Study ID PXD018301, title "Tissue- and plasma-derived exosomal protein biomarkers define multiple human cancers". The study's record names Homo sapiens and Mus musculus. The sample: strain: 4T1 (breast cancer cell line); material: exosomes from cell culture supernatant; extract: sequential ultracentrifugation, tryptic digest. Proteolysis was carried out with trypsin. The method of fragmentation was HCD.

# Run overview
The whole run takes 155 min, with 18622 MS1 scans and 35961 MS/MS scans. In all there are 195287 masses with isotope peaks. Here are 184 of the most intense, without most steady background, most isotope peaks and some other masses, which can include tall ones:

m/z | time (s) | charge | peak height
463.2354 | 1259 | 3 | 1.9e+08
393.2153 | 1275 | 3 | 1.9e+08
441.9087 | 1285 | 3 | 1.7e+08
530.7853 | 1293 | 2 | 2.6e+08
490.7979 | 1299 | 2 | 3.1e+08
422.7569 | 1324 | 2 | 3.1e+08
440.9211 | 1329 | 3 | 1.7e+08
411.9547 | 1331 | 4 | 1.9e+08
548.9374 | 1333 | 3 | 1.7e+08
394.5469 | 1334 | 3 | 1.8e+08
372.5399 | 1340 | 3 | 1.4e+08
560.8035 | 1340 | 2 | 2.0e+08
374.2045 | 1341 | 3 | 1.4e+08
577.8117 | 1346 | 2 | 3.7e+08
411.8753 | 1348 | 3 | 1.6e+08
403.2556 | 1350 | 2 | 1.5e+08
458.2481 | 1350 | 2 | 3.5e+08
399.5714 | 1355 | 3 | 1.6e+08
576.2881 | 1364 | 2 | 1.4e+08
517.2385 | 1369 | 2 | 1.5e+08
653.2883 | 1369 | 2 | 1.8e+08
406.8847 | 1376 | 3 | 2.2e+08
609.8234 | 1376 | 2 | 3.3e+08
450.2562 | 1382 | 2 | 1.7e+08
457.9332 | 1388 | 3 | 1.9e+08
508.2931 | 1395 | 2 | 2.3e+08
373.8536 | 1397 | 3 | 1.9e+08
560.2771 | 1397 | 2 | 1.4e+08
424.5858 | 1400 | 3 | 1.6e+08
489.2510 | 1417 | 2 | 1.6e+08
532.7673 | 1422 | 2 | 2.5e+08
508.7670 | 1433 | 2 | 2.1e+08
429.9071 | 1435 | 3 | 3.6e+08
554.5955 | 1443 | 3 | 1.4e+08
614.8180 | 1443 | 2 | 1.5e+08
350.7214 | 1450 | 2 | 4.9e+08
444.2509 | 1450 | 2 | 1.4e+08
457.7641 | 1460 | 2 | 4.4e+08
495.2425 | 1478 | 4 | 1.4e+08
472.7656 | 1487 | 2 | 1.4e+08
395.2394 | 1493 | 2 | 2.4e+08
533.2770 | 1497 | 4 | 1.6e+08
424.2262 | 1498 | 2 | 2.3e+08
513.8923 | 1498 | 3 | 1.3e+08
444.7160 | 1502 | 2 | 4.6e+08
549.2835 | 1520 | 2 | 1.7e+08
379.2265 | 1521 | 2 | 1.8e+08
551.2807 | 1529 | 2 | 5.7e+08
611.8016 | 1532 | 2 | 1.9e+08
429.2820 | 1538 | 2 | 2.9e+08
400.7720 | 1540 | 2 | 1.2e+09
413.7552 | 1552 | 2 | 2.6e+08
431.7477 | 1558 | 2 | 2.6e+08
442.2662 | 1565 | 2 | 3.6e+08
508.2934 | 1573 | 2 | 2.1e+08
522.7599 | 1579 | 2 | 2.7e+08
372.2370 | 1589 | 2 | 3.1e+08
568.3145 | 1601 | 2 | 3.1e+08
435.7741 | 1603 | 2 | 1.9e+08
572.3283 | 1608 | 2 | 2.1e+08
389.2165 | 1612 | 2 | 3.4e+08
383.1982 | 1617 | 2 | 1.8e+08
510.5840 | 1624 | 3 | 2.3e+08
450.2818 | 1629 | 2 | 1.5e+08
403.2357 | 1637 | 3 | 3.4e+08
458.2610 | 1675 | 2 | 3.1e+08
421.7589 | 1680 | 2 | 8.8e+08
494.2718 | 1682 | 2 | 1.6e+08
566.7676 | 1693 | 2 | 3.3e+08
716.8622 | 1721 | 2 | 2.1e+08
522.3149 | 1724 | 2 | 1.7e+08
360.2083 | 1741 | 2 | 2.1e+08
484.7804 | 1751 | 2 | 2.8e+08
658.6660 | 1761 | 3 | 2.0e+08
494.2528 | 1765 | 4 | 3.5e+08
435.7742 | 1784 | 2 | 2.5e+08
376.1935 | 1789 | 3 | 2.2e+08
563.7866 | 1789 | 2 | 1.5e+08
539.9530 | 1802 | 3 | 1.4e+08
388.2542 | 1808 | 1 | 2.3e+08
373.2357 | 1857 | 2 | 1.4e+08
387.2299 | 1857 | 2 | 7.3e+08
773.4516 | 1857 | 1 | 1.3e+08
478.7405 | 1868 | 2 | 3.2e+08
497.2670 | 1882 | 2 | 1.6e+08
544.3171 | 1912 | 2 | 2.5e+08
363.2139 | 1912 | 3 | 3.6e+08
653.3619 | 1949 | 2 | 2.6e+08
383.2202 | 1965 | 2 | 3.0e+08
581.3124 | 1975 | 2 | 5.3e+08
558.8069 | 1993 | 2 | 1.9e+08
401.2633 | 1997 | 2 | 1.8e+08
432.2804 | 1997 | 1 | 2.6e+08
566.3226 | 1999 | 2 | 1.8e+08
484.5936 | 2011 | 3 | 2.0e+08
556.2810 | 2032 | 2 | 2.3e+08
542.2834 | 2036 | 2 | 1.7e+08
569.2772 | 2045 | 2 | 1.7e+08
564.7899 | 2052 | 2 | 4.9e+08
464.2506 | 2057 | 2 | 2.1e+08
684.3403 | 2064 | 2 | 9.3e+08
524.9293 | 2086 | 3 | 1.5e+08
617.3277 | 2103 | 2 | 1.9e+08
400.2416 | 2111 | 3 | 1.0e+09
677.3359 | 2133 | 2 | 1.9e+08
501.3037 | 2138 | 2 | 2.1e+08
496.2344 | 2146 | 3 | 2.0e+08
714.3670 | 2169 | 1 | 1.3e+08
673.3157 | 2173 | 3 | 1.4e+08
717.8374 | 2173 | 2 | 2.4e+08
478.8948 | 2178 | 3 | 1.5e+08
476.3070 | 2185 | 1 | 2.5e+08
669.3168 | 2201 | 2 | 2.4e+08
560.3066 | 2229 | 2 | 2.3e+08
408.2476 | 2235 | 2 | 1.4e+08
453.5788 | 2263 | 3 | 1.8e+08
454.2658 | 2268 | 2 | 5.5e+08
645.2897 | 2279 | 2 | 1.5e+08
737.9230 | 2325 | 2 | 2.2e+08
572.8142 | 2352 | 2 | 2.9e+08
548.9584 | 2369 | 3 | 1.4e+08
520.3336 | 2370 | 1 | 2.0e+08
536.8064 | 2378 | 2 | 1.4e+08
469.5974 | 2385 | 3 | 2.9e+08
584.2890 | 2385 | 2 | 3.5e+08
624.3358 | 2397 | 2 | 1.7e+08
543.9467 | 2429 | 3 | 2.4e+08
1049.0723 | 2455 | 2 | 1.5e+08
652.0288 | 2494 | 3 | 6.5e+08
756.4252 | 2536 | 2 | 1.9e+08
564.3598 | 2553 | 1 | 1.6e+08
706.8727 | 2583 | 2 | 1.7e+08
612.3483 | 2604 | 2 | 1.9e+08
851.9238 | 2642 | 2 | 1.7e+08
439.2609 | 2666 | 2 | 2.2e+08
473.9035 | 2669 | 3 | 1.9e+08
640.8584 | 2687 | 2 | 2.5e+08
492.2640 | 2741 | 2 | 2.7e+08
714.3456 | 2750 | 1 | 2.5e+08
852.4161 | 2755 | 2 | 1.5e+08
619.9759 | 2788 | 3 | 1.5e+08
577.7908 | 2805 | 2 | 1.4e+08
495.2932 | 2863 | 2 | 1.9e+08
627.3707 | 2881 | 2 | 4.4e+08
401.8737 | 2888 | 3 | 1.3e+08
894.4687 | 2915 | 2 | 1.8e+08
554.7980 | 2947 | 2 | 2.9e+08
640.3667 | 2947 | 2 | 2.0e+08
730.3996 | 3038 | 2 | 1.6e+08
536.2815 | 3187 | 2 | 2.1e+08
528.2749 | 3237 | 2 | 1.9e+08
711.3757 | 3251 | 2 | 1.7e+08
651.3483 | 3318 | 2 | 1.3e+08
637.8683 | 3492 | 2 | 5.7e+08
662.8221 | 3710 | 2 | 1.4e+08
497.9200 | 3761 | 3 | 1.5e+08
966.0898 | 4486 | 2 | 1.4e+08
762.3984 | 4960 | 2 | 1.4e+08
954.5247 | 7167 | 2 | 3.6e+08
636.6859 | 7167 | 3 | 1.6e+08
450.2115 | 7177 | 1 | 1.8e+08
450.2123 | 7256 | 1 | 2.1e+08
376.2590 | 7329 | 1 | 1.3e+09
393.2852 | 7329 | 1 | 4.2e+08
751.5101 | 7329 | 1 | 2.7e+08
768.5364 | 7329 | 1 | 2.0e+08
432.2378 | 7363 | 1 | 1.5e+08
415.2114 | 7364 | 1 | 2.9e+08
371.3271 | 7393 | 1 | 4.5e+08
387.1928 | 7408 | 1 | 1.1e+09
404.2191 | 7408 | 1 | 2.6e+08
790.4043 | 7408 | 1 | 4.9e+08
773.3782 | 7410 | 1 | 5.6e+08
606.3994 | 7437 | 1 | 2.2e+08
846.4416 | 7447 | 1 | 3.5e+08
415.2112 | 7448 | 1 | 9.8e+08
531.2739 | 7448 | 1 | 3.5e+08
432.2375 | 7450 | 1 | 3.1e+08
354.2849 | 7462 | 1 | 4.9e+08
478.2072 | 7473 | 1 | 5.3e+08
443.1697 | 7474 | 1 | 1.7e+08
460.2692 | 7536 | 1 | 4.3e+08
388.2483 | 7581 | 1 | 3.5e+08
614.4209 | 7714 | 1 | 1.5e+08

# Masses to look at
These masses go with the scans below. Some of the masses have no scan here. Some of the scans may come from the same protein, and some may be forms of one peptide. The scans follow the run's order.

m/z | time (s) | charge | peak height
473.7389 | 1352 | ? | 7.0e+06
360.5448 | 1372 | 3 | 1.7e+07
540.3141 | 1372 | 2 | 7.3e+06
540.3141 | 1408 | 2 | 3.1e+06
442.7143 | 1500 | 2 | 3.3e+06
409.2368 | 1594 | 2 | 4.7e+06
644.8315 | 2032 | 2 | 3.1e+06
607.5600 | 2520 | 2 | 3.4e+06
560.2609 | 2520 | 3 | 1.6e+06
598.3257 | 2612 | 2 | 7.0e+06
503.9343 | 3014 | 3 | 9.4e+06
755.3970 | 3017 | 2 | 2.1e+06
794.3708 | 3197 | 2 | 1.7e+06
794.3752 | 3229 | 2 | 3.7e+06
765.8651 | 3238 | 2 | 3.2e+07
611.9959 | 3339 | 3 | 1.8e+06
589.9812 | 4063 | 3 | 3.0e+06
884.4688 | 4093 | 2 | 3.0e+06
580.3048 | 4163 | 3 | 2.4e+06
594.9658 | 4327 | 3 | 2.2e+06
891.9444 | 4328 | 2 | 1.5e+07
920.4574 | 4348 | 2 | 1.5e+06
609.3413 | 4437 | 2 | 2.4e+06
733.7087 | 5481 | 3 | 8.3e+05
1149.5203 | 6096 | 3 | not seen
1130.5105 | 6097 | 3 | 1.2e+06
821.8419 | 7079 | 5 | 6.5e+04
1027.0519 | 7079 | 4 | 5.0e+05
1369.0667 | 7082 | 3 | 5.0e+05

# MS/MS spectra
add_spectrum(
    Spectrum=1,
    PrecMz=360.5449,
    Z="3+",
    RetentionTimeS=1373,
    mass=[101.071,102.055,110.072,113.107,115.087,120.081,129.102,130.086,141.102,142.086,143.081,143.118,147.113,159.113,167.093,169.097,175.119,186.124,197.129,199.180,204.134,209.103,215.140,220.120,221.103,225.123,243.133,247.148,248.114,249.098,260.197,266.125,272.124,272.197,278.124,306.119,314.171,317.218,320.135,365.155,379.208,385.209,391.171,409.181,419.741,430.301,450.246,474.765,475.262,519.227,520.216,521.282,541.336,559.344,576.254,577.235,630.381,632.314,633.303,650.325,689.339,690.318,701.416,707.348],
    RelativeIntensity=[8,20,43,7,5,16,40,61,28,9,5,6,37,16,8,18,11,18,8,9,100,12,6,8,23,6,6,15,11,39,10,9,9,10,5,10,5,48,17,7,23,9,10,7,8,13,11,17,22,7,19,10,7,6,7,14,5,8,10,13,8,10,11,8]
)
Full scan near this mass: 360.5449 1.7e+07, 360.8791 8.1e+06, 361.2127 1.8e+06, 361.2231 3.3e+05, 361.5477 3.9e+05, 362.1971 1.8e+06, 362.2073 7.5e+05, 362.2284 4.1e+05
Top hit: unknown

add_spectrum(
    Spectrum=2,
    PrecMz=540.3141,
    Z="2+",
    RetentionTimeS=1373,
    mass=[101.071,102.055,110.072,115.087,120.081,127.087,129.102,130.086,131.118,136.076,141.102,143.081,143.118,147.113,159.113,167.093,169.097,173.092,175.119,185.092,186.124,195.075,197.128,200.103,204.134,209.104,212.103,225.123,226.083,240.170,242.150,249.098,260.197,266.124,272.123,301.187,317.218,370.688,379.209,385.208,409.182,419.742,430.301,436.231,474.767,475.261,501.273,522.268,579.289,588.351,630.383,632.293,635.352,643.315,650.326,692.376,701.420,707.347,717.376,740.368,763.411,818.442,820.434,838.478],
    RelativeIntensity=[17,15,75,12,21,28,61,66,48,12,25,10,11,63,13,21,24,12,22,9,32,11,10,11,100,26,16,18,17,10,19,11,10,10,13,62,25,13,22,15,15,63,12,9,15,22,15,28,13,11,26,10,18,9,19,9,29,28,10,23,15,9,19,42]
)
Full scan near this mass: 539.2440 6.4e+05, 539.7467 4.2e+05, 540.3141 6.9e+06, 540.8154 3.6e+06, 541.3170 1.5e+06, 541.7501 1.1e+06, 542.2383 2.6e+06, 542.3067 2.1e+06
Top hit: LQHAAE(cam)LIK
Confidence: 0.40
Alternatives: other (0.60)
Source protein: Programmed cell death 6-interacting protein (Pdcd6ip, Q9WU78), if the peptide is right
What each peak is:
101.07,immonium Q
110.07,immonium H
129.10,y1-18
130.09,y1-17
147.11,y1
225.12,b2-17
242.15,b2
260.20,y2
379.21,b3
419.74,y7^2+
474.77,y8-18^2+
475.26,y8-17^2+
630.38,y5
701.42,y6
707.35,b6
820.43,b7
838.48,y7

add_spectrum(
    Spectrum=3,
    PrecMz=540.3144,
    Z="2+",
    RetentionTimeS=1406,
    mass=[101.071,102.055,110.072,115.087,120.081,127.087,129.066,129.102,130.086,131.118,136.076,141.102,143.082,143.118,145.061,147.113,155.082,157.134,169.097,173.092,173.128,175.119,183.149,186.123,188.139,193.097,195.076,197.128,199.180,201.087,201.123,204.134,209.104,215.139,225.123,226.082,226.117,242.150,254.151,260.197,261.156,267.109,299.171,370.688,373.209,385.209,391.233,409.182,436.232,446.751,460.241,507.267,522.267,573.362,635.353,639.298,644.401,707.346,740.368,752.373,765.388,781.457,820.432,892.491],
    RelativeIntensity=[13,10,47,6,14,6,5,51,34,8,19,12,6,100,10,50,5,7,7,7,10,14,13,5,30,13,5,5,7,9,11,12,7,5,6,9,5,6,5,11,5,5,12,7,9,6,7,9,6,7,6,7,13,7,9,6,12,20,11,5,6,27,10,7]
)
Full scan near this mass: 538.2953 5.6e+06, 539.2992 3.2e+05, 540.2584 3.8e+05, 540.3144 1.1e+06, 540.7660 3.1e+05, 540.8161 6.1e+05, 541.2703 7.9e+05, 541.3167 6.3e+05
Top hit: (cam)-LQHAAELIK
Confidence: 0.70
Alternatives: other (0.30)
Source protein: Programmed cell death 6-interacting protein (Pdcd6ip, Q9WU78), if the peptide is right
What each peak is:
101.07,immonium Q
102.06,immonium E
110.07,immonium H
115.09,int(AA-28)
129.10,y1-18
130.09,y1-17
143.08,int(AA)
143.12,a1
147.11,y1
173.09,int(AE-28)
201.09,int(AE)
209.10,int(HA)
260.20,y2
299.17,b2
385.21,int(AAEL)
391.23,y7^2+
409.18,int(HAAE)
436.23,b3
446.75,y8-17^2+
507.27,b4
573.36,y5
644.40,y6
707.35,b6
781.46,y7
820.43,b7
892.49,y8-17

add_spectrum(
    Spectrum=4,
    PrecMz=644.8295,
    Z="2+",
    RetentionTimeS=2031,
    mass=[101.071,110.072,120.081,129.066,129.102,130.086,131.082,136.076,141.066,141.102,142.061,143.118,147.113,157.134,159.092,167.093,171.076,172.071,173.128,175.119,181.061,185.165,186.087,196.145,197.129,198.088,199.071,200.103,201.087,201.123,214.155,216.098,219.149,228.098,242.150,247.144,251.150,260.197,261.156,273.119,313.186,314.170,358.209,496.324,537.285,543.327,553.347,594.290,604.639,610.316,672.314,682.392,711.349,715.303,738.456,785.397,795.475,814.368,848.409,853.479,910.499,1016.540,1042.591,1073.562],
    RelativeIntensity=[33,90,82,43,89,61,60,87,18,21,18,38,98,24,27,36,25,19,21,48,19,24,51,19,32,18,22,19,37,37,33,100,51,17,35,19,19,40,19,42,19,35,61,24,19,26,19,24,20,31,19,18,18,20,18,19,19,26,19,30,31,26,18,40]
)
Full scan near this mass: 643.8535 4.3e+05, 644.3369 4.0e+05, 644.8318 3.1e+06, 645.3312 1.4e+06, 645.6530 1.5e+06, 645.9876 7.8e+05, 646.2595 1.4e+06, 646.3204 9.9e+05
Top hit: TNYDIEH(cam)VIK
Confidence: 0.50
Alternatives: TNYDIE(cam)HVIK (0.20); other (0.30)
Too few site-determining ions to place the modification firmly.
Source protein: Annexin A6 (Anxa6, P14824), if the peptide is right
What each peak is (top candidate):
110.07,immonium H
129.10,y1-18
130.09,y1-17
136.08,immonium Y
147.11,y1
198.09,b2-18
199.07,b2-17
216.10,b2
260.20,y2
537.29,y8^2+
553.35,y4
682.39,y5
795.48,y6
910.50,y7
1073.56,y8

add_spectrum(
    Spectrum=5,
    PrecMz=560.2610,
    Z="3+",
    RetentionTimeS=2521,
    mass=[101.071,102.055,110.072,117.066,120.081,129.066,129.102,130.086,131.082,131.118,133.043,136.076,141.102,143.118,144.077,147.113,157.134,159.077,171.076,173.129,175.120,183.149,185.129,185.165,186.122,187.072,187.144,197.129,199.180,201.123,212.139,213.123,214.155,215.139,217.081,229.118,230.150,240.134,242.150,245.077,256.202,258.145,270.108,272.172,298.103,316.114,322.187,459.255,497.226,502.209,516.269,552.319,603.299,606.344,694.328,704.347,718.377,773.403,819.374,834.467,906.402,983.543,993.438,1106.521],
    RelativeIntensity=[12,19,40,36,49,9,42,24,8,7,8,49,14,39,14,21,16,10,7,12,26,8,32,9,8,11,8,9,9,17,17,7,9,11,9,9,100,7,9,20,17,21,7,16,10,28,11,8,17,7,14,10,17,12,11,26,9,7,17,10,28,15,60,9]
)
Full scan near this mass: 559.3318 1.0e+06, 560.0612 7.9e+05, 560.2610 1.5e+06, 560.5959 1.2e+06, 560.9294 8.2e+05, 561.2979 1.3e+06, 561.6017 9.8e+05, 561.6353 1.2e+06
Top hit: (cam)-SLEDALSSDTSGHFR
Confidence: 0.60
Alternatives: other (0.40)
Source protein: Annexin A6 (Anxa6, P14824), if the peptide is right
What each peak is:
102.06,immonium E
110.07,immonium H
117.07,a1
120.08,immonium F
157.13,int(AL-28)
159.08,int(DA-28)
173.13,int(LS-28)
175.12,y1
185.13,int(AL)
187.07,int(DA)
201.12,int(LS)
217.08,int(DT)
230.15,a2
240.13,b2-18
245.08,int(ED)
258.15,b2
298.10,int(EDA-18)
316.11,int(EDA)
322.19,y2
497.23,y9^2+
502.21,b4
516.27,y4
603.30,y5
704.35,y6
819.37,y7
906.40,y8
993.44,y9
1106.52,y10

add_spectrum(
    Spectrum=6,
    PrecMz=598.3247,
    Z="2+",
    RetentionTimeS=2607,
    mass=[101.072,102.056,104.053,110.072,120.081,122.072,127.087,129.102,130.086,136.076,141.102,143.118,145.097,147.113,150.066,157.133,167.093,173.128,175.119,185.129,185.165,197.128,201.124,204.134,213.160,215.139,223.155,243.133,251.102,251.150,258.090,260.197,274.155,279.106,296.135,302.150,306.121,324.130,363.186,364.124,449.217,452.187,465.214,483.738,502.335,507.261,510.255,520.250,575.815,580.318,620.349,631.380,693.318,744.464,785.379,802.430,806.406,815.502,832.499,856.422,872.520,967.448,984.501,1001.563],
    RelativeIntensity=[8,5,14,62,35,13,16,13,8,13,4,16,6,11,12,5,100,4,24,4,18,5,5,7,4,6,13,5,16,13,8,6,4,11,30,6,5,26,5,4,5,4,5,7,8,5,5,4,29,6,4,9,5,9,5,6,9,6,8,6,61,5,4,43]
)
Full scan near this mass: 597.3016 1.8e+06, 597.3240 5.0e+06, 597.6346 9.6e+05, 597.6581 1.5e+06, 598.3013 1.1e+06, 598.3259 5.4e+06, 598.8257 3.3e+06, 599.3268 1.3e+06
Top hit: (cam)-HEGALETLLR
Confidence: 0.50
Alternatives: H(cam)EGALETLLR (0.40)
Too few site-determining ions to place the modification firmly.
Source protein: Programmed cell death 6-interacting protein (Pdcd6ip, Q9WU78)
What each peak is (top candidate):
102.06,immonium E
110.07,immonium H
157.13,int(AL-28)
167.09,a1
175.12,y1
185.13,int(AL)
197.13,int(TL-18)
215.14,int(TL)
243.13,int(LE)
296.14,a2
306.12,b2-18
324.13,b2
452.19,b4
502.34,y4
631.38,y5
744.46,y6
815.50,y7
872.52,y8
1001.56,y9

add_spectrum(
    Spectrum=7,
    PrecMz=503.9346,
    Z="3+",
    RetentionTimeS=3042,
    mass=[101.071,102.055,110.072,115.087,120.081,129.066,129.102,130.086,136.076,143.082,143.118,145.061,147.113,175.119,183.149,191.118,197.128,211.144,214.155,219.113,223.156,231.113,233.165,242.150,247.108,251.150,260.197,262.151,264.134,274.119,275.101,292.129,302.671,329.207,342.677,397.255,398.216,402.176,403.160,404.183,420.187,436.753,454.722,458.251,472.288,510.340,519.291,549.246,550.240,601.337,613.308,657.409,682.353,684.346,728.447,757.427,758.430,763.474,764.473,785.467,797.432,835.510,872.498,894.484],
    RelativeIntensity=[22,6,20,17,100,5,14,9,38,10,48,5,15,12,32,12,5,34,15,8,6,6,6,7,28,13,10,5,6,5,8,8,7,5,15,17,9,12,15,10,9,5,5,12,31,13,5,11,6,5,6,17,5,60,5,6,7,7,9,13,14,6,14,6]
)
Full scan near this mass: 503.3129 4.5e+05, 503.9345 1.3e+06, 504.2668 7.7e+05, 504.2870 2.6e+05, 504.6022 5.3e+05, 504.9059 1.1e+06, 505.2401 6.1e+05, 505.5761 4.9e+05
Top hit: QYQFASGAFLHIK
Confidence: 0.99
Source protein: Programmed cell death 6-interacting protein (Pdcd6ip, Q9WU78)
What each peak is:
101.07,a1
110.07,immonium H
120.08,immonium F
129.07,int(GA)
129.10,y1-18
130.09,y1-17
136.08,immonium Y
145.06,int(SG)
147.11,y1
191.12,int(FA-28)
219.11,int(FA)
223.16,int(LH-28)
251.15,int(LH)
260.20,y2
264.13,a2
274.12,b2-18
275.10,b2-17
292.13,b2
329.21,y5^2+
397.26,y3
398.22,int(FLH)
402.18,b3-18
403.16,b3-17
420.19,b3
436.75,y8^2+
510.34,y4
549.25,b4-18
657.41,y5
728.45,y6
785.47,y7
872.50,y8

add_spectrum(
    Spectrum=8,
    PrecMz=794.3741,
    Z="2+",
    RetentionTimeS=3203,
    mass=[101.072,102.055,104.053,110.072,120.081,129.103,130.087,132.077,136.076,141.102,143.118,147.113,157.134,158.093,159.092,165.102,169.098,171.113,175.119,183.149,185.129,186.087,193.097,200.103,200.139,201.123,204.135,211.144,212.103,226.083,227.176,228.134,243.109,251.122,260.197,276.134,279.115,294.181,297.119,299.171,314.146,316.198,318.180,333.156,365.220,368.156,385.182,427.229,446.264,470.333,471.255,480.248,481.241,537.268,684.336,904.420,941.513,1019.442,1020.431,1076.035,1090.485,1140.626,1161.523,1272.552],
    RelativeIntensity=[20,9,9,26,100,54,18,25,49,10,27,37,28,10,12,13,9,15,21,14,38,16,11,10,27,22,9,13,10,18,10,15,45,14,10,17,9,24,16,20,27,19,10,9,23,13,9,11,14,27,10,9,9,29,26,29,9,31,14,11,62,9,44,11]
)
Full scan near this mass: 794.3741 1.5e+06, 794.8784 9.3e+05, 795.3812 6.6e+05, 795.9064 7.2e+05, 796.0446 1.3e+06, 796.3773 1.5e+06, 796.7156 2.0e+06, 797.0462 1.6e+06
Top hit: LANQAAD(cam)YFGDAFK
Confidence: 0.40
Alternatives: other (0.60)
Source protein: Programmed cell death 6-interacting protein (Pdcd6ip, Q9WU78), if the peptide is right
What each peak is:
101.07,immonium Q
120.08,immonium F
129.10,y1-18
130.09,y1-17
136.08,immonium Y
147.11,y1
157.13,a2
158.09,int(AN-28)
185.13,b2
186.09,int(AN)
200.10,int(QA)
243.11,int(NQ)
294.18,y2
299.17,b3
314.15,int(ANQ)
365.22,y3
385.18,int(ANQA)
427.23,b4
480.25,y4
481.24,b5-17
537.27,y5
684.34,y6
904.42,b8
1019.44,y8
1090.49,y9
1161.52,y10
1272.55,y11-17

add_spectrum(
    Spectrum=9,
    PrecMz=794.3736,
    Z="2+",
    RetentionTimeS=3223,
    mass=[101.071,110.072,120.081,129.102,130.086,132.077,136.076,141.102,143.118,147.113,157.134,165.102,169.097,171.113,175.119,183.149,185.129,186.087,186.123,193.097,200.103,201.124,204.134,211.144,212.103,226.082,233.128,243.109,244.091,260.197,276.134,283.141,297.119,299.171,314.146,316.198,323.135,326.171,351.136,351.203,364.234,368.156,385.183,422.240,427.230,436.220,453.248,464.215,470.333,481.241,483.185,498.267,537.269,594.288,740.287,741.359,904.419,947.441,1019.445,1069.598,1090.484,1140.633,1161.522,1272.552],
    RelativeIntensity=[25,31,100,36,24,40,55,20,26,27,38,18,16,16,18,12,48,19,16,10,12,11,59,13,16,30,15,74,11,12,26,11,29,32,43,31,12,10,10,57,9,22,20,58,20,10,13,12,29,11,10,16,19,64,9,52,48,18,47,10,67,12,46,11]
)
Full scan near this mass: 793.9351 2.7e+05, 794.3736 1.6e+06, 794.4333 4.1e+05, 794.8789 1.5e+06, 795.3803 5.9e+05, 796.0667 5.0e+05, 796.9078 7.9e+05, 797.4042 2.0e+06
Top hit: no reliable match

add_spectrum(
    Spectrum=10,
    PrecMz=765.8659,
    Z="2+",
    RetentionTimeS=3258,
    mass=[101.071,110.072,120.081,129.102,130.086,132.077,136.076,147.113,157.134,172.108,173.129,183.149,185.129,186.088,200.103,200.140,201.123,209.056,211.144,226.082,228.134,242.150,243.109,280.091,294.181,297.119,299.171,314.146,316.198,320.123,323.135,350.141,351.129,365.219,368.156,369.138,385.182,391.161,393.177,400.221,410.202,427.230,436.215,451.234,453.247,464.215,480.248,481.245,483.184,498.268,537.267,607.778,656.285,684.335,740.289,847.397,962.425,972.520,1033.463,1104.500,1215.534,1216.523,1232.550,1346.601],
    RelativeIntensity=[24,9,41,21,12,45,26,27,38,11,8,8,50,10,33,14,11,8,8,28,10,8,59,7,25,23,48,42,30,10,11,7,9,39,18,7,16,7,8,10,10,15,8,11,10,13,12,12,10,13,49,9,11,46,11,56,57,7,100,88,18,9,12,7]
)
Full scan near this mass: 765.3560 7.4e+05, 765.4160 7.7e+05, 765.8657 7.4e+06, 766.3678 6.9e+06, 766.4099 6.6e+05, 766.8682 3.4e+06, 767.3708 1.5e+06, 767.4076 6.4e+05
Top hit: LANQAADYFGDAFK
Confidence: 0.99
Source protein: Programmed cell death 6-interacting protein (Pdcd6ip, Q9WU78)
What each peak is:
101.07,immonium Q
120.08,immonium F
129.10,y1-18
130.09,y1-17
136.08,immonium Y
147.11,y1
157.13,a2
172.11,int(QA-28)
185.13,b2
186.09,int(AN)
200.10,int(QA)
243.11,int(NQ)
294.18,y2
299.17,b3
314.15,int(ANQ)
320.12,int(FGD)
365.22,y3
385.18,int(ANQA)
391.16,int(FGDA)
410.20,b4-17
427.23,b4
480.25,y4
481.25,b5-17
498.27,b5
537.27,y5
607.78,y11-18^2+
684.34,b7
847.40,b8
962.43,y8
1033.46,y9
1104.50,y10
1215.53,y11-17
1232.55,y11
1346.60,y12

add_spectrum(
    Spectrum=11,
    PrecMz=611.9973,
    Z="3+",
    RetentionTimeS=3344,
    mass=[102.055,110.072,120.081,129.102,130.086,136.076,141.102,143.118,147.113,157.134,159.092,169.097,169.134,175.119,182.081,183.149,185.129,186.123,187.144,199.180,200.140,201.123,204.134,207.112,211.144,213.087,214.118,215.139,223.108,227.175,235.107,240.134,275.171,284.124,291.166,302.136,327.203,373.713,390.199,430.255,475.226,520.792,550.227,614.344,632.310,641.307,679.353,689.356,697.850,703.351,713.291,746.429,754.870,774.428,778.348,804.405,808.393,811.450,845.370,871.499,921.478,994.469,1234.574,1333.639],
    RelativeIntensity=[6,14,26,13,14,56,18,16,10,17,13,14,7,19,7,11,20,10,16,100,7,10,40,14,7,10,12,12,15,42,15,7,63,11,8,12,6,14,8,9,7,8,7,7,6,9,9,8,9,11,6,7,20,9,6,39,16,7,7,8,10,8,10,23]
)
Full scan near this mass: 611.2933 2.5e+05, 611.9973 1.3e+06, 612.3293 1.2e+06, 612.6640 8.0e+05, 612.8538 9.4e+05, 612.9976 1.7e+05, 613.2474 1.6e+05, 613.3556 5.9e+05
Top hit: LIVNLMRPLAYC(cam)D(cam)AK
Confidence: 0.65
Alternatives: other (0.35)
Source protein: Annexin A6 (Anxa6, P14824), if the peptide is right
What each peak is:
129.10,y1-18
130.09,y1-17
136.08,immonium Y
147.11,y1
199.18,a2
200.14,y2-18
201.12,y2-17
227.18,b2
327.20,int(IVN)
390.20,y3
550.23,y4
641.31,y10^2+
697.85,y11^2+
713.29,y5
754.87,y12^2+
804.41,y13^2+
994.47,y8

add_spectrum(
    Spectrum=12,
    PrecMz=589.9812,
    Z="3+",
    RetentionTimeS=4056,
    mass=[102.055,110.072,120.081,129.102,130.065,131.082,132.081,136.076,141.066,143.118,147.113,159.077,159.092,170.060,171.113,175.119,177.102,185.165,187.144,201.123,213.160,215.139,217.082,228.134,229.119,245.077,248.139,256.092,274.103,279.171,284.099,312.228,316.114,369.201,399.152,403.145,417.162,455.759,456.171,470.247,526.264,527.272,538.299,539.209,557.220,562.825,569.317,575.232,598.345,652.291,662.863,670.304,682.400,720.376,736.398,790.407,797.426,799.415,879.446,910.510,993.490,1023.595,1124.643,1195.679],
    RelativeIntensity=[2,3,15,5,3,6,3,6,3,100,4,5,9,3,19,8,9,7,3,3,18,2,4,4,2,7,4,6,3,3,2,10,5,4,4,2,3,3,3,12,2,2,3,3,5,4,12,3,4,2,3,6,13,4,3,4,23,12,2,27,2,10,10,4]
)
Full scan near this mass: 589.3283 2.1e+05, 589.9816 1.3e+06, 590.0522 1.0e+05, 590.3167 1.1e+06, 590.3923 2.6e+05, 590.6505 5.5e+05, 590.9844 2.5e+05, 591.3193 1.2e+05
Top hit: GIGTDEATIIDIVTH(cam)R
Confidence: 0.90
Source protein: Annexin A6 (Anxa6, P14824)
What each peak is:
102.06,immonium E
110.07,immonium H
131.08,int(GT-28)
141.07,int(GT-18)
143.12,a2
159.08,int(GT)
171.11,b2
175.12,y1
185.17,int(IV-28)
187.14,int(TI-28)
201.12,int(VT)
213.16,int(IV)
215.14,int(TI)
217.08,int(TD)
228.13,b3
229.12,int(ID)
245.08,int(DE)
256.09,int(GTD-18)
274.10,int(GTD)
316.11,int(DEA)
369.20,y2
403.15,int(GTDE)
417.16,int(TDEA)
455.76,y7^2+
470.25,y3
562.83,y9^2+
569.32,y4
598.35,y10^2+
662.86,y11^2+
682.40,y5
720.38,y12^2+
790.41,y14-18^2+
797.43,y6
799.42,y14^2+
910.51,y7
1023.60,y8
1124.64,y9
1195.68,y10

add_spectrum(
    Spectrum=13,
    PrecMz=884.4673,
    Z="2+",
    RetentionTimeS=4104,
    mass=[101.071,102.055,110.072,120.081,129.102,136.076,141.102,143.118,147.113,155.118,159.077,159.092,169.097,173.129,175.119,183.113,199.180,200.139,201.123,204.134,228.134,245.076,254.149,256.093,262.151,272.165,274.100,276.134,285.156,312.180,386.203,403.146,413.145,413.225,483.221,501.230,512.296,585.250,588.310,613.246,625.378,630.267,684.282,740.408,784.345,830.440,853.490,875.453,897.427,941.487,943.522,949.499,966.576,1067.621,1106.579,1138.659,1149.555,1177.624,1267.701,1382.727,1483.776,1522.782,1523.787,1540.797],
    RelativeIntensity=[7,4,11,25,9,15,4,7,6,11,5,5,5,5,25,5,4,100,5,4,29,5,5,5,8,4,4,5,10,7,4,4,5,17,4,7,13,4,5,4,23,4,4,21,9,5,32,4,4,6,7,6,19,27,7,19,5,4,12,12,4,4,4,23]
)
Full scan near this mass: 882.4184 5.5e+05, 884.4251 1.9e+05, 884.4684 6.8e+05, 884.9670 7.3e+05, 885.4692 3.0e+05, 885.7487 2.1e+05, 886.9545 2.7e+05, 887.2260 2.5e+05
Top hit: (cam)-GIGTDEATIIDIVTHR
Confidence: 0.60
Alternatives: other (0.40)
Source protein: Annexin A6 (Anxa6, P14824), if the peptide is right
What each peak is:
102.06,immonium E
110.07,immonium H
159.08,int(GT)
173.13,int(VT-28)
175.12,y1
183.11,int(VT-18)
200.14,a2
201.12,int(VT)
228.13,b2
245.08,int(DE)
285.16,b3
312.18,y2
386.20,b4
403.15,int(GTDE)
413.23,y3
483.22,b5-18
501.23,b5
512.30,y4
625.38,y5
630.27,b6
740.41,y6
784.35,b8-18
853.49,y7
875.45,p-18^2+
897.43,b9-18
966.58,y8
1067.62,y9
1138.66,y10
1267.70,y11
1382.73,y12
1483.78,y13
1522.78,y14-18
1523.79,y14-18 M+1
1540.80,y14

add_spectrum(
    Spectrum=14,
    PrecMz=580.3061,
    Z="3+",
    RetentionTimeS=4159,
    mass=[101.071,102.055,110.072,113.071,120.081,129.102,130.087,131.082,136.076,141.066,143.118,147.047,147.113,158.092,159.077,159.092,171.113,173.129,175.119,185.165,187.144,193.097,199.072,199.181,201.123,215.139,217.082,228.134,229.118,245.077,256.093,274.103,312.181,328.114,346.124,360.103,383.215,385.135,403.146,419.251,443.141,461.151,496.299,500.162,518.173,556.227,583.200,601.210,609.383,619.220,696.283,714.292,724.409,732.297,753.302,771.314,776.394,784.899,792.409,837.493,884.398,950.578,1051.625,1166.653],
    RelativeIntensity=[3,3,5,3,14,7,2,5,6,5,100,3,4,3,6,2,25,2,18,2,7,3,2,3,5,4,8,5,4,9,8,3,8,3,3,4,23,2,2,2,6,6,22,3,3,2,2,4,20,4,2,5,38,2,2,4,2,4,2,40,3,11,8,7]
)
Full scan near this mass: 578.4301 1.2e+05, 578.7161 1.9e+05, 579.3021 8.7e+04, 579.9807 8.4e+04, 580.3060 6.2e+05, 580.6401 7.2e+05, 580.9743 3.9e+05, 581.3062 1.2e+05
Top hit: no confident match

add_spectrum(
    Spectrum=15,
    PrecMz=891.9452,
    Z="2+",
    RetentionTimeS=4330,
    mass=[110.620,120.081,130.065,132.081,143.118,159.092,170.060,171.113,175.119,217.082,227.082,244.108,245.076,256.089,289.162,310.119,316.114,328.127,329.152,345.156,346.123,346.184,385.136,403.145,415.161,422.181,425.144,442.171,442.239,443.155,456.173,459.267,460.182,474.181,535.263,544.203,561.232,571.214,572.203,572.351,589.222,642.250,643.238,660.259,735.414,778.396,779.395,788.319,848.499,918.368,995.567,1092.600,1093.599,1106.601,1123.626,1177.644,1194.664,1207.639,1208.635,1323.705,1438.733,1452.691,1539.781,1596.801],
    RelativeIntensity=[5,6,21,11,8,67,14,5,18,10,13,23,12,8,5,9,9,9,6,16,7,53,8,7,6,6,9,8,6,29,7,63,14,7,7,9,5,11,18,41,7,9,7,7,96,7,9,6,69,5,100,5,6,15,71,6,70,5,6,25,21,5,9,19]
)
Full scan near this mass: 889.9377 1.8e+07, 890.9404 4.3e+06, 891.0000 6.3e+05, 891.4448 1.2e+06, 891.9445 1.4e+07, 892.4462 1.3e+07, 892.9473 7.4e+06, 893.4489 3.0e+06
Top hit: WGTDEAQFIYILGNR
Confidence: 0.99
Source protein: Annexin A6 (Anxa6, P14824)
What each peak is:
120.08,immonium F
143.12,int(LG-28)
159.09,immonium W
171.11,int(LG)
175.12,y1
217.08,int(TD)
244.11,b2
245.08,int(DE)
289.16,y2
316.11,int(DEA)
345.16,b3
346.12,int(TDE)
346.18,y3
403.15,int(GTDE)
442.17,b4-18
442.24,y4-17
459.27,y4
460.18,b4
561.23,a5
571.21,b5-18
572.35,y5
589.22,b5
642.25,b6-18
660.26,b6
735.41,y6
788.32,b7
848.50,y7
918.37,b8-17
995.57,y8
1106.60,y9-17
1123.63,y9
1177.64,y10-17
1194.66,y10
1323.71,y11
1438.73,y12
1539.78,y13
1596.80,y14

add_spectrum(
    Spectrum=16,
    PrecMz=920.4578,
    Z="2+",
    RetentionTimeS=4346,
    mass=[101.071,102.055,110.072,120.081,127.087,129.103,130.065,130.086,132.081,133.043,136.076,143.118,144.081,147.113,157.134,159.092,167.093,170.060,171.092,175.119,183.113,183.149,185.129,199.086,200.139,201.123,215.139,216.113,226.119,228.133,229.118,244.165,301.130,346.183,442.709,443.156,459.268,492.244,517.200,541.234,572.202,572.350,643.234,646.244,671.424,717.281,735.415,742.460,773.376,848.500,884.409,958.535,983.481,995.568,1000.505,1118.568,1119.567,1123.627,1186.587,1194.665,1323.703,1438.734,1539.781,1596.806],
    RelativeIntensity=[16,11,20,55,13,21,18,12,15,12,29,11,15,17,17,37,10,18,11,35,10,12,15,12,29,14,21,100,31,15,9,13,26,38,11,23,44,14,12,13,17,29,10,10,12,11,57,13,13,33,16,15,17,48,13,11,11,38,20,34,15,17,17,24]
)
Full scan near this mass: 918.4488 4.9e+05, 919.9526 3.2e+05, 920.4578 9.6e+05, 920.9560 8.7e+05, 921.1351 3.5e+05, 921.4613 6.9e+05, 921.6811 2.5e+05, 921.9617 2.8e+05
Compared with scan 15, the neutral mass is about 57.03 Da heavier. Shared peaks include scan 15's y7, y8, y9, y10, y11, y12, y13 and y14. Moved by the same mass: that scan's b2 to 301.13, b4 to 517.20, b5 to 646.24, b6 to 717.28.
Top hit: (cam)-WGTDEAQFIYILGNR
Confidence: 0.85
Alternatives: other (0.15)
Source protein: Annexin A6 (Anxa6, P14824)
What each peak is:
101.07,immonium Q
102.06,immonium E
120.08,immonium F
136.08,immonium Y
159.09,immonium W
175.12,y1
216.11,a1
301.13,b2
346.18,y3
459.27,y4
517.20,b4
572.35,y5
646.24,b5
717.28,b6
735.42,y6
848.50,y7
995.57,y8
1123.63,y9
1194.67,y10
1323.70,y11
1438.73,y12
1539.78,y13
1596.81,y14

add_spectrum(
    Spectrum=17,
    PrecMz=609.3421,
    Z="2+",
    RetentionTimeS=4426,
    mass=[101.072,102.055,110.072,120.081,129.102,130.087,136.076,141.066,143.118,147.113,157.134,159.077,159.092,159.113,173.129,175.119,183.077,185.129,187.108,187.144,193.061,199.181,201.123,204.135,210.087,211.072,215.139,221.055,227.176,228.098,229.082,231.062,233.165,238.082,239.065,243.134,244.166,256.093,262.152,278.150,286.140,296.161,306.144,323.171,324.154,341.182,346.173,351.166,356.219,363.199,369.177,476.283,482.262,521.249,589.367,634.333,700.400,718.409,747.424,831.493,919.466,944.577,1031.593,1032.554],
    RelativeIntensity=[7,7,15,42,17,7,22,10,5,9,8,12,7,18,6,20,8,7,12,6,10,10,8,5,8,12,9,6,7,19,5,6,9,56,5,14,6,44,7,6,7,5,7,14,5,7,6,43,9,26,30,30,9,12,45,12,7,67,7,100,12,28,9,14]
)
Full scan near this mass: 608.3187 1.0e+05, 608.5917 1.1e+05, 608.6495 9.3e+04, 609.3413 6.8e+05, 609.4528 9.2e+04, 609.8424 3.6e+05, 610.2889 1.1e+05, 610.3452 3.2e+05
Top hit: (cam)-ESILELITSR
Confidence: 0.50
Alternatives: E(cam)SILELITSR (0.20); other (0.30)
Too few site-determining ions to place the modification firmly.
Source protein: Annexin A6 (Anxa6, P14824), if the peptide is right
What each peak is (top candidate):
102.06,immonium E
159.08,a1
173.13,int(SI-28)
175.12,y1
187.14,int(IT-28)
199.18,int(IL-28)
201.12,int(SI)
215.14,int(IT)
227.18,int(IL)
243.13,int(LE)
256.09,b2-18
262.15,y2
346.17,y3-17
356.22,int(ILE)
363.20,y3
369.18,b3-18
476.28,y4
482.26,b4-18
589.37,y5
700.40,y6-18
718.41,y6
831.49,y7
944.58,y8

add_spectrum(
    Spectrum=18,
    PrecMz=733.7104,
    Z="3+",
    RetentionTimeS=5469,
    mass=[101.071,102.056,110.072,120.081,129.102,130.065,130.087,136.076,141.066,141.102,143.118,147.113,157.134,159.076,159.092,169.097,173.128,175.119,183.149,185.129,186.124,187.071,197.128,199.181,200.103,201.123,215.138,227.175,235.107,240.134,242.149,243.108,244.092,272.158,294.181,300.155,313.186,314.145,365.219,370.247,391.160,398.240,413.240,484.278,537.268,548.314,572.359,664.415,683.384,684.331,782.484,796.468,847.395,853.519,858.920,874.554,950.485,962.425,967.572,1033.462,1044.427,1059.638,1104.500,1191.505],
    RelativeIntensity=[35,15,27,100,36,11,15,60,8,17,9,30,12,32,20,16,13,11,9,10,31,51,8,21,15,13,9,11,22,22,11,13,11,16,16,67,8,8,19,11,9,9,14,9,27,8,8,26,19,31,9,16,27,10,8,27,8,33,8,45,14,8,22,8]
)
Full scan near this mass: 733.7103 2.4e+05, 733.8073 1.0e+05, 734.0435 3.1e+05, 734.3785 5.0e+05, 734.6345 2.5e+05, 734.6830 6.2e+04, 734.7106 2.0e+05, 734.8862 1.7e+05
Against scan 10, this peptide measures about 668.39 Da heavier. The peaks in common include scan 10's y1, y2, y3, y5, y8, y9 and y10. Shifted by that mass: scan 10's b2 to 853.52 (b8 here).
Top hit: DAIIAK(cam)LANQAADYFGDAFK
Confidence: 0.70
Alternatives: other (0.30)
Source protein: Programmed cell death 6-interacting protein (Pdcd6ip, Q9WU78), if the peptide is right
What each peak is:
101.07,immonium Q
120.08,immonium F
129.10,y1-18
130.09,y1-17
136.08,immonium Y
147.11,y1
157.13,int(AI-28)
159.08,a2
185.13,int(AI)
187.07,b2
199.18,int(II-28)
200.10,int(QA)
227.18,int(II)
243.11,int(NQ)
244.09,int(GDA)
272.16,a3
294.18,y2
300.16,b3
314.15,int(ANQ)
365.22,y3
370.25,int(IAK(cam))
391.16,int(FGDA)
413.24,b4
484.28,b5
537.27,y5
548.31,b10^2+
684.33,y6
782.48,b7
847.40,y7
853.52,b8
950.49,y17^2+
962.43,y8
1033.46,y9
1104.50,y10

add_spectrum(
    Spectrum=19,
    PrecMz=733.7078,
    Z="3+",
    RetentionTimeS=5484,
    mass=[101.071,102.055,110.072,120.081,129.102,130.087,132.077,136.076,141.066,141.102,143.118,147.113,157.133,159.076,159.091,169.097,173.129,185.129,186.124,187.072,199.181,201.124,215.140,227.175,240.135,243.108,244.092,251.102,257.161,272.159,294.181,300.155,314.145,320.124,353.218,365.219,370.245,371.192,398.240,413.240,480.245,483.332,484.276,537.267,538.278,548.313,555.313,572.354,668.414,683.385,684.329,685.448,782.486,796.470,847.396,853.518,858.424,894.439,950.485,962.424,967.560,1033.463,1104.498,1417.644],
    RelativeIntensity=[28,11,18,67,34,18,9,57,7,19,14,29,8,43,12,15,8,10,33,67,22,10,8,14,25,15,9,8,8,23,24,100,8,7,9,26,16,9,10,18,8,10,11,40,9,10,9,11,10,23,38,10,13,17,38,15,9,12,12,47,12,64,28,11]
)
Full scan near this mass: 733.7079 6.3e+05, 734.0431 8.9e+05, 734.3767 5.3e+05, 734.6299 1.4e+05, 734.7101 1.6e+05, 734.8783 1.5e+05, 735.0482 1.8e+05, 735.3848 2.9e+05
Compared with scan 10, this peptide measures about 668.38 Da heavier. The peaks in common include that scan's y1, y2, y3, y4, y5, y8, y9 and y10. Shifted by that mass: that scan's b2 to 853.52 (b8 here), b3 to 967.56 (b9 here).
Top hit: DAIIAK(cam)LANQAADYFGDAFK
Confidence: 0.75
Alternatives: other (0.25)
Source protein: Programmed cell death 6-interacting protein (Pdcd6ip, Q9WU78), if the peptide is right
What each peak is:
101.07,immonium Q
120.08,immonium F
129.10,y1-18
130.09,y1-17
136.08,immonium Y
147.11,y1
157.13,int(AI-28)
159.08,a2
185.13,int(AI)
187.07,b2
199.18,int(II-28)
227.18,int(II)
243.11,int(NQ)
244.09,int(GDA)
257.16,int(AK(cam))
272.16,a3
294.18,y2
300.16,b3
314.15,int(ANQ)
320.12,int(FGD)
365.22,y3
370.25,int(IAK(cam))
413.24,b4
480.25,y4
483.33,int(IIAK(cam))
484.28,b5
537.27,y5
548.31,b10^2+
684.33,y6
782.49,b7
847.40,y7
853.52,b8
858.42,y15^2+
950.49,y17^2+
962.42,y8
967.56,b9
1033.46,y9
1104.50,y10
1417.64,y13

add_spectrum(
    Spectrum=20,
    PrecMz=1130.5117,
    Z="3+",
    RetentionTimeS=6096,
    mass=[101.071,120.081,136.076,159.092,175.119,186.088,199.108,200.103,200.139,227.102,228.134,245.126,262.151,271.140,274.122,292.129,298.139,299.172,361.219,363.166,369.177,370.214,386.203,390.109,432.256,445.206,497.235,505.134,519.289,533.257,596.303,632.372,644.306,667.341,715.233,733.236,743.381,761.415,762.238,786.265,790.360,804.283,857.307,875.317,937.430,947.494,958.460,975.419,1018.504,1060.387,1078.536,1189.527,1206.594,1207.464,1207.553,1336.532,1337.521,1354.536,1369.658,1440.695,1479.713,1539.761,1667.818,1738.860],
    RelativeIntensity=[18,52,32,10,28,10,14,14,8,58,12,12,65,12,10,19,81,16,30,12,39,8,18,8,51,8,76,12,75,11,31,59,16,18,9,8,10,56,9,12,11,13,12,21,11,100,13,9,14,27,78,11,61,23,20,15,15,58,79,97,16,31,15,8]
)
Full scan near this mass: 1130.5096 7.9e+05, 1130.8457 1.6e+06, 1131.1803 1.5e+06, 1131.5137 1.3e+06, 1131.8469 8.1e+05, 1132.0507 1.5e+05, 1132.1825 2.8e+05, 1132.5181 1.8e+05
Top hit: LC(cam)GGDDDAAGQFFPEAAQVAYQMWELSAVSR
Confidence: 0.99
Source protein: Annexin A6 (Anxa6, P14824)
What each peak is:
101.07,immonium Q
120.08,immonium F
136.08,immonium Y
159.09,immonium W
175.12,y1
186.09,int(GQ)
199.11,int(PE-28)
200.10,int(AQ)
200.14,int(QV-28)
227.10,int(PE)
228.13,int(QV)
245.13,y2-17
262.15,y2
271.14,int(AAQ)
274.12,b2
292.13,int(YQ)
298.14,int(PEA)
299.17,int(AQV)
361.22,y3
363.17,int(AYQ)
369.18,int(PEAA)
390.11,int(C(cam)GGD)
432.26,y4
445.21,int(FPEA)
497.24,int(PEAAQ)
519.29,y5
596.30,int(PEAAQV)
632.37,y6
715.23,b7-18
761.42,y7
786.27,b8-18
804.28,b8
857.31,b9-18
875.32,b9
947.49,y8
1018.50,y18^2+
1078.54,y9
1206.59,y10
1207.46,b12
1336.53,b13-18
1337.52,b13-17
1354.54,b13
1369.66,y11
1440.70,y12
1539.76,y13
1667.82,y14
1738.86,y15

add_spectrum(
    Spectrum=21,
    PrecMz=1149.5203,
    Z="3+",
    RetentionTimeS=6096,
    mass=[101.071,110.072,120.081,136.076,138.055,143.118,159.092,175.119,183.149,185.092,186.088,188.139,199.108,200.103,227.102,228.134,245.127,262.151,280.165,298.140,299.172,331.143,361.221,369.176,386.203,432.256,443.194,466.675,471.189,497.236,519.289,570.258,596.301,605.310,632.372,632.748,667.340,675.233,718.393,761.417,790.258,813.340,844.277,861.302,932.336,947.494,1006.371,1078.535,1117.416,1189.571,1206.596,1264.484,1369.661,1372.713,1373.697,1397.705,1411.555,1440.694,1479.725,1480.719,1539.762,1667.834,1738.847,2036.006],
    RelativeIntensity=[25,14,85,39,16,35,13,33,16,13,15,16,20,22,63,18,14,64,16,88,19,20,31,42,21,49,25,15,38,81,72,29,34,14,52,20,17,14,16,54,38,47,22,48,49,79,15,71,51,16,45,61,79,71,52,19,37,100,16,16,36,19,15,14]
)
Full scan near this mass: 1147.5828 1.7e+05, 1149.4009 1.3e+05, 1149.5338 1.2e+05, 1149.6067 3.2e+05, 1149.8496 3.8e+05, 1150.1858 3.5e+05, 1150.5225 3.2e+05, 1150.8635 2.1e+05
Top hit: (cam)-LC(cam)GGDDDAAGQFFPEAAQVAYQMWELSAVSR
Confidence: 0.35
Alternatives: LC(cam)GGD(cam)DDAAGQFFPEAAQVAYQMWELSAVSR (0.15); LC(cam)GGDD(cam)DAAGQFFPEAAQVAYQMWELSAVSR (0.15); other (0.35)
Too few site-determining ions to place the modification firmly.
Source protein: Annexin A6 (Anxa6, P14824), if the peptide is right
What each peak is (top candidate):
101.07,immonium Q
120.08,immonium F
136.08,immonium Y
143.12,a1
159.09,immonium W
175.12,y1
186.09,int(GQ)
199.11,int(PE-28)
200.10,int(AQ)
227.10,int(PE)
228.13,int(QV)
245.13,y2-17
262.15,y2
298.14,int(PEA)
299.17,int(AQV)
331.14,b2
361.22,y3
369.18,int(PEAA)
432.26,y4
497.24,int(PEAAQ)
519.29,y5
596.30,int(PEAAQV)
632.37,y6
675.23,b6
761.42,y7
790.26,b7
861.30,b8
932.34,b9
947.49,y8
1078.54,y9
1117.42,b11
1189.57,y10-17
1206.60,y10
1264.48,b12
1369.66,y11
1411.56,b13
1440.69,y12
1539.76,y13
1667.83,y14
1738.85,y15
2036.01,y18

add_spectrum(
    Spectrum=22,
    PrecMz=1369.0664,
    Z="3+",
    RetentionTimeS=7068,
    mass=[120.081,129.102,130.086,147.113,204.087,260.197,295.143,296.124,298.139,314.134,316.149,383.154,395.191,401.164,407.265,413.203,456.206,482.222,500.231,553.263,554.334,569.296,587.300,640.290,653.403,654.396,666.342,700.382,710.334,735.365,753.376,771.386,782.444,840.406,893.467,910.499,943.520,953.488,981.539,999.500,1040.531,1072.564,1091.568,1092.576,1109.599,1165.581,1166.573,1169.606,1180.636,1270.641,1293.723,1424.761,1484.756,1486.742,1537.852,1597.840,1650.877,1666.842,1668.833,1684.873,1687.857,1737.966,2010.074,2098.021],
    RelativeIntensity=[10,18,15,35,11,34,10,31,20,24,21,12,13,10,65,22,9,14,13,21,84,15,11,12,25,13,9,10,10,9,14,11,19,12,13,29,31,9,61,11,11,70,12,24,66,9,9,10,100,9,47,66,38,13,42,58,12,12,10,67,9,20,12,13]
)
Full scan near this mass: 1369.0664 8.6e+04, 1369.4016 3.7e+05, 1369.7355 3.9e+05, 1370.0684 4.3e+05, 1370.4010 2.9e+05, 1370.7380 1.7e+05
Top hit: DTVLSALSREPTVDISPDTVGTLSLIMLAQAQEVFFLK
Confidence: 0.99
Source protein: Programmed cell death 6-interacting protein (Pdcd6ip, Q9WU78)
What each peak is:
120.08,immonium F
129.10,y1-18
130.09,y1-17
147.11,y1
260.20,y2
295.14,int(FF)
296.12,int(PDT-18)
298.14,b3-18
314.13,int(PDT)
316.15,b3
401.16,int(SPDT)
407.27,y3
413.20,int(PTVD)
554.33,y4
569.30,b6-18
587.30,b6
653.40,y5
700.38,b7
782.44,y6
893.47,y7-17
910.50,y7
943.52,b9
981.54,y8
999.50,b19^2+
1040.53,b20-17^2+
1072.56,b10
1092.58,y9-17
1109.60,y9
1169.61,b11
1180.64,y10
1293.72,y11
1424.76,y12
1484.76,b14
1537.85,y13
1597.84,b15
1650.88,y30-18^2+
1684.87,b16
1737.97,y15

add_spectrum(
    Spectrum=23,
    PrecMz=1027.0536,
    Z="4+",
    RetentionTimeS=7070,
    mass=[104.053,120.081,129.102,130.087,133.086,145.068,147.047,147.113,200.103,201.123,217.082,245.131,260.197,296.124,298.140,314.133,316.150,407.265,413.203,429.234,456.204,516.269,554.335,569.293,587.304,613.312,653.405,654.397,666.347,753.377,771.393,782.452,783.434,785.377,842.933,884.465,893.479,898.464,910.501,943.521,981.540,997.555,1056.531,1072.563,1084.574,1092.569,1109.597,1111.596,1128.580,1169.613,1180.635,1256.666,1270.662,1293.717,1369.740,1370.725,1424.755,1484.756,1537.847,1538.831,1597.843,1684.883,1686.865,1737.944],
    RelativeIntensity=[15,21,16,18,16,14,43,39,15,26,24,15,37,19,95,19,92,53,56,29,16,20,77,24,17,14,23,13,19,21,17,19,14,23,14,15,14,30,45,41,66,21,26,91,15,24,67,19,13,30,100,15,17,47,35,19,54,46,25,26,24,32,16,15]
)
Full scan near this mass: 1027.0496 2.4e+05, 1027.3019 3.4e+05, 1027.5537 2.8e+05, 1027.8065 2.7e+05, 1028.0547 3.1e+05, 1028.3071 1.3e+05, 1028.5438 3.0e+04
Same neutral mass as scan 22, in a different charge state and at about the same time. Shared peaks include scan 22's y7, y8, y9, y10, y11, y12, y13 and y15.
Top hit: DTVLSALSREPTVDISPDTVGTLSLIMLAQAQEVFFLK
Confidence: 0.99
Source protein: Programmed cell death 6-interacting protein (Pdcd6ip, Q9WU78)
What each peak is:
104.05,immonium M
120.08,immonium F
129.10,y1-18
130.09,y1-17
147.11,y1
200.10,int(AQ)
201.12,int(TV)
217.08,b2
245.13,int(IM)
260.20,y2
296.12,int(PDT-18)
298.14,b3-18
314.13,int(PDT)
316.15,b3
407.27,y3
413.20,int(PTVD)
429.23,b4
516.27,b5
554.34,y4
569.29,b6-18
587.30,b6
653.41,y5
782.45,y6
842.93,b16^2+
893.48,y7-17
910.50,y7
943.52,b9
981.54,y8
1072.56,b10
1092.57,y9-17
1109.60,y9
1169.61,b11
1180.64,y10
1270.66,b12
1293.72,y11
1369.74,b13
1424.76,y12
1484.76,b14
1537.85,y13
1597.84,b15
1684.88,b16
1737.94,y15

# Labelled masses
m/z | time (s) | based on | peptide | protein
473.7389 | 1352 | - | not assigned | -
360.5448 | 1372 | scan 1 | not assigned | -
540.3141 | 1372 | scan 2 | LQHAAE(cam)LIK (only a guess) | Pdcd6ip, if the peptide is right
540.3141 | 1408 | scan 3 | (cam)-LQHAAELIK (uncertain) | Pdcd6ip, if the peptide is right
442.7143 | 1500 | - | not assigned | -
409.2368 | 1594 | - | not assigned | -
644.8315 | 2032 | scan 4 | TNYDIEH(cam)VIK (only a guess) | Anxa6, if the peptide is right
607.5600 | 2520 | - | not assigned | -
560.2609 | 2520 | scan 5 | (cam)-SLEDALSSDTSGHFR (uncertain) | Anxa6, if the peptide is right
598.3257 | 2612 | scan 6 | (cam)-HEGALETLLR (site uncertain) | Pdcd6ip
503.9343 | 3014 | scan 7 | QYQFASGAFLHIK | Pdcd6ip
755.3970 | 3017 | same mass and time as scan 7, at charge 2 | QYQFASGAFLHIK | Pdcd6ip
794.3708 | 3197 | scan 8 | LANQAAD(cam)YFGDAFK (only a guess) | Pdcd6ip, if the peptide is right
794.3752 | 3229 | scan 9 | not assigned | -
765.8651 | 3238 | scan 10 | LANQAADYFGDAFK | Pdcd6ip
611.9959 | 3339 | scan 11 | LIVNLMRPLAYC(cam)D(cam)AK (uncertain) | Anxa6, if the peptide is right
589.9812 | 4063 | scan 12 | GIGTDEATIIDIVTH(cam)R | Anxa6
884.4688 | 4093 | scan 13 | (cam)-GIGTDEATIIDIVTHR (uncertain) | Anxa6, if the peptide is right
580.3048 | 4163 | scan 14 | not assigned | -
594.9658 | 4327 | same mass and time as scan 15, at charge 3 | WGTDEAQFIYILGNR | Anxa6
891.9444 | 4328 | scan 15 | WGTDEAQFIYILGNR | Anxa6
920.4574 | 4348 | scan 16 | (cam)-WGTDEAQFIYILGNR | Anxa6
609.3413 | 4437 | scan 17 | (cam)-ESILELITSR (uncertain) | Anxa6, if the peptide is right
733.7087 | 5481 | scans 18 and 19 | DAIIAK(cam)LANQAADYFGDAFK (uncertain) | Pdcd6ip, if the peptide is right
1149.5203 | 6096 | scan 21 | (cam)-LC(cam)GGDDDAAGQFFPEAAQVAYQMWELSAVSR (only a guess) | Anxa6, if the peptide is right
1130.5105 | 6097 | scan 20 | LC(cam)GGDDDAAGQFFPEAAQVAYQMWELSAVSR | Anxa6
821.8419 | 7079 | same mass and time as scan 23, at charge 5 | DTVLSALSREPTVDISPDTVGTLSLIMLAQAQEVFFLK | Pdcd6ip
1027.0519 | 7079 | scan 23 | DTVLSALSREPTVDISPDTVGTLSLIMLAQAQEVFFLK | Pdcd6ip
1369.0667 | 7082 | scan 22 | DTVLSALSREPTVDISPDTVGTLSLIMLAQAQEVFFLK | Pdcd6ip

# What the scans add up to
- Scans 6, 7, 10, 22 and 23: 4 peptides of Programmed cell death 6-interacting protein (Pdcd6ip, Q9WU78). These scans cover residues 61-70, 152-202 and 216-229 of its 869 residues. Scans 2, 3, 8, 18 and 19 may belong here too.
- Scans 12, 15, 16 and 20: 3 peptides of Annexin A6 (Anxa6, P14824). These scans cover residues 192-206, 320-350 and 378-393 of its 673 residues. Scans 4, 5, 11, 13, 17 and 21 may belong here too.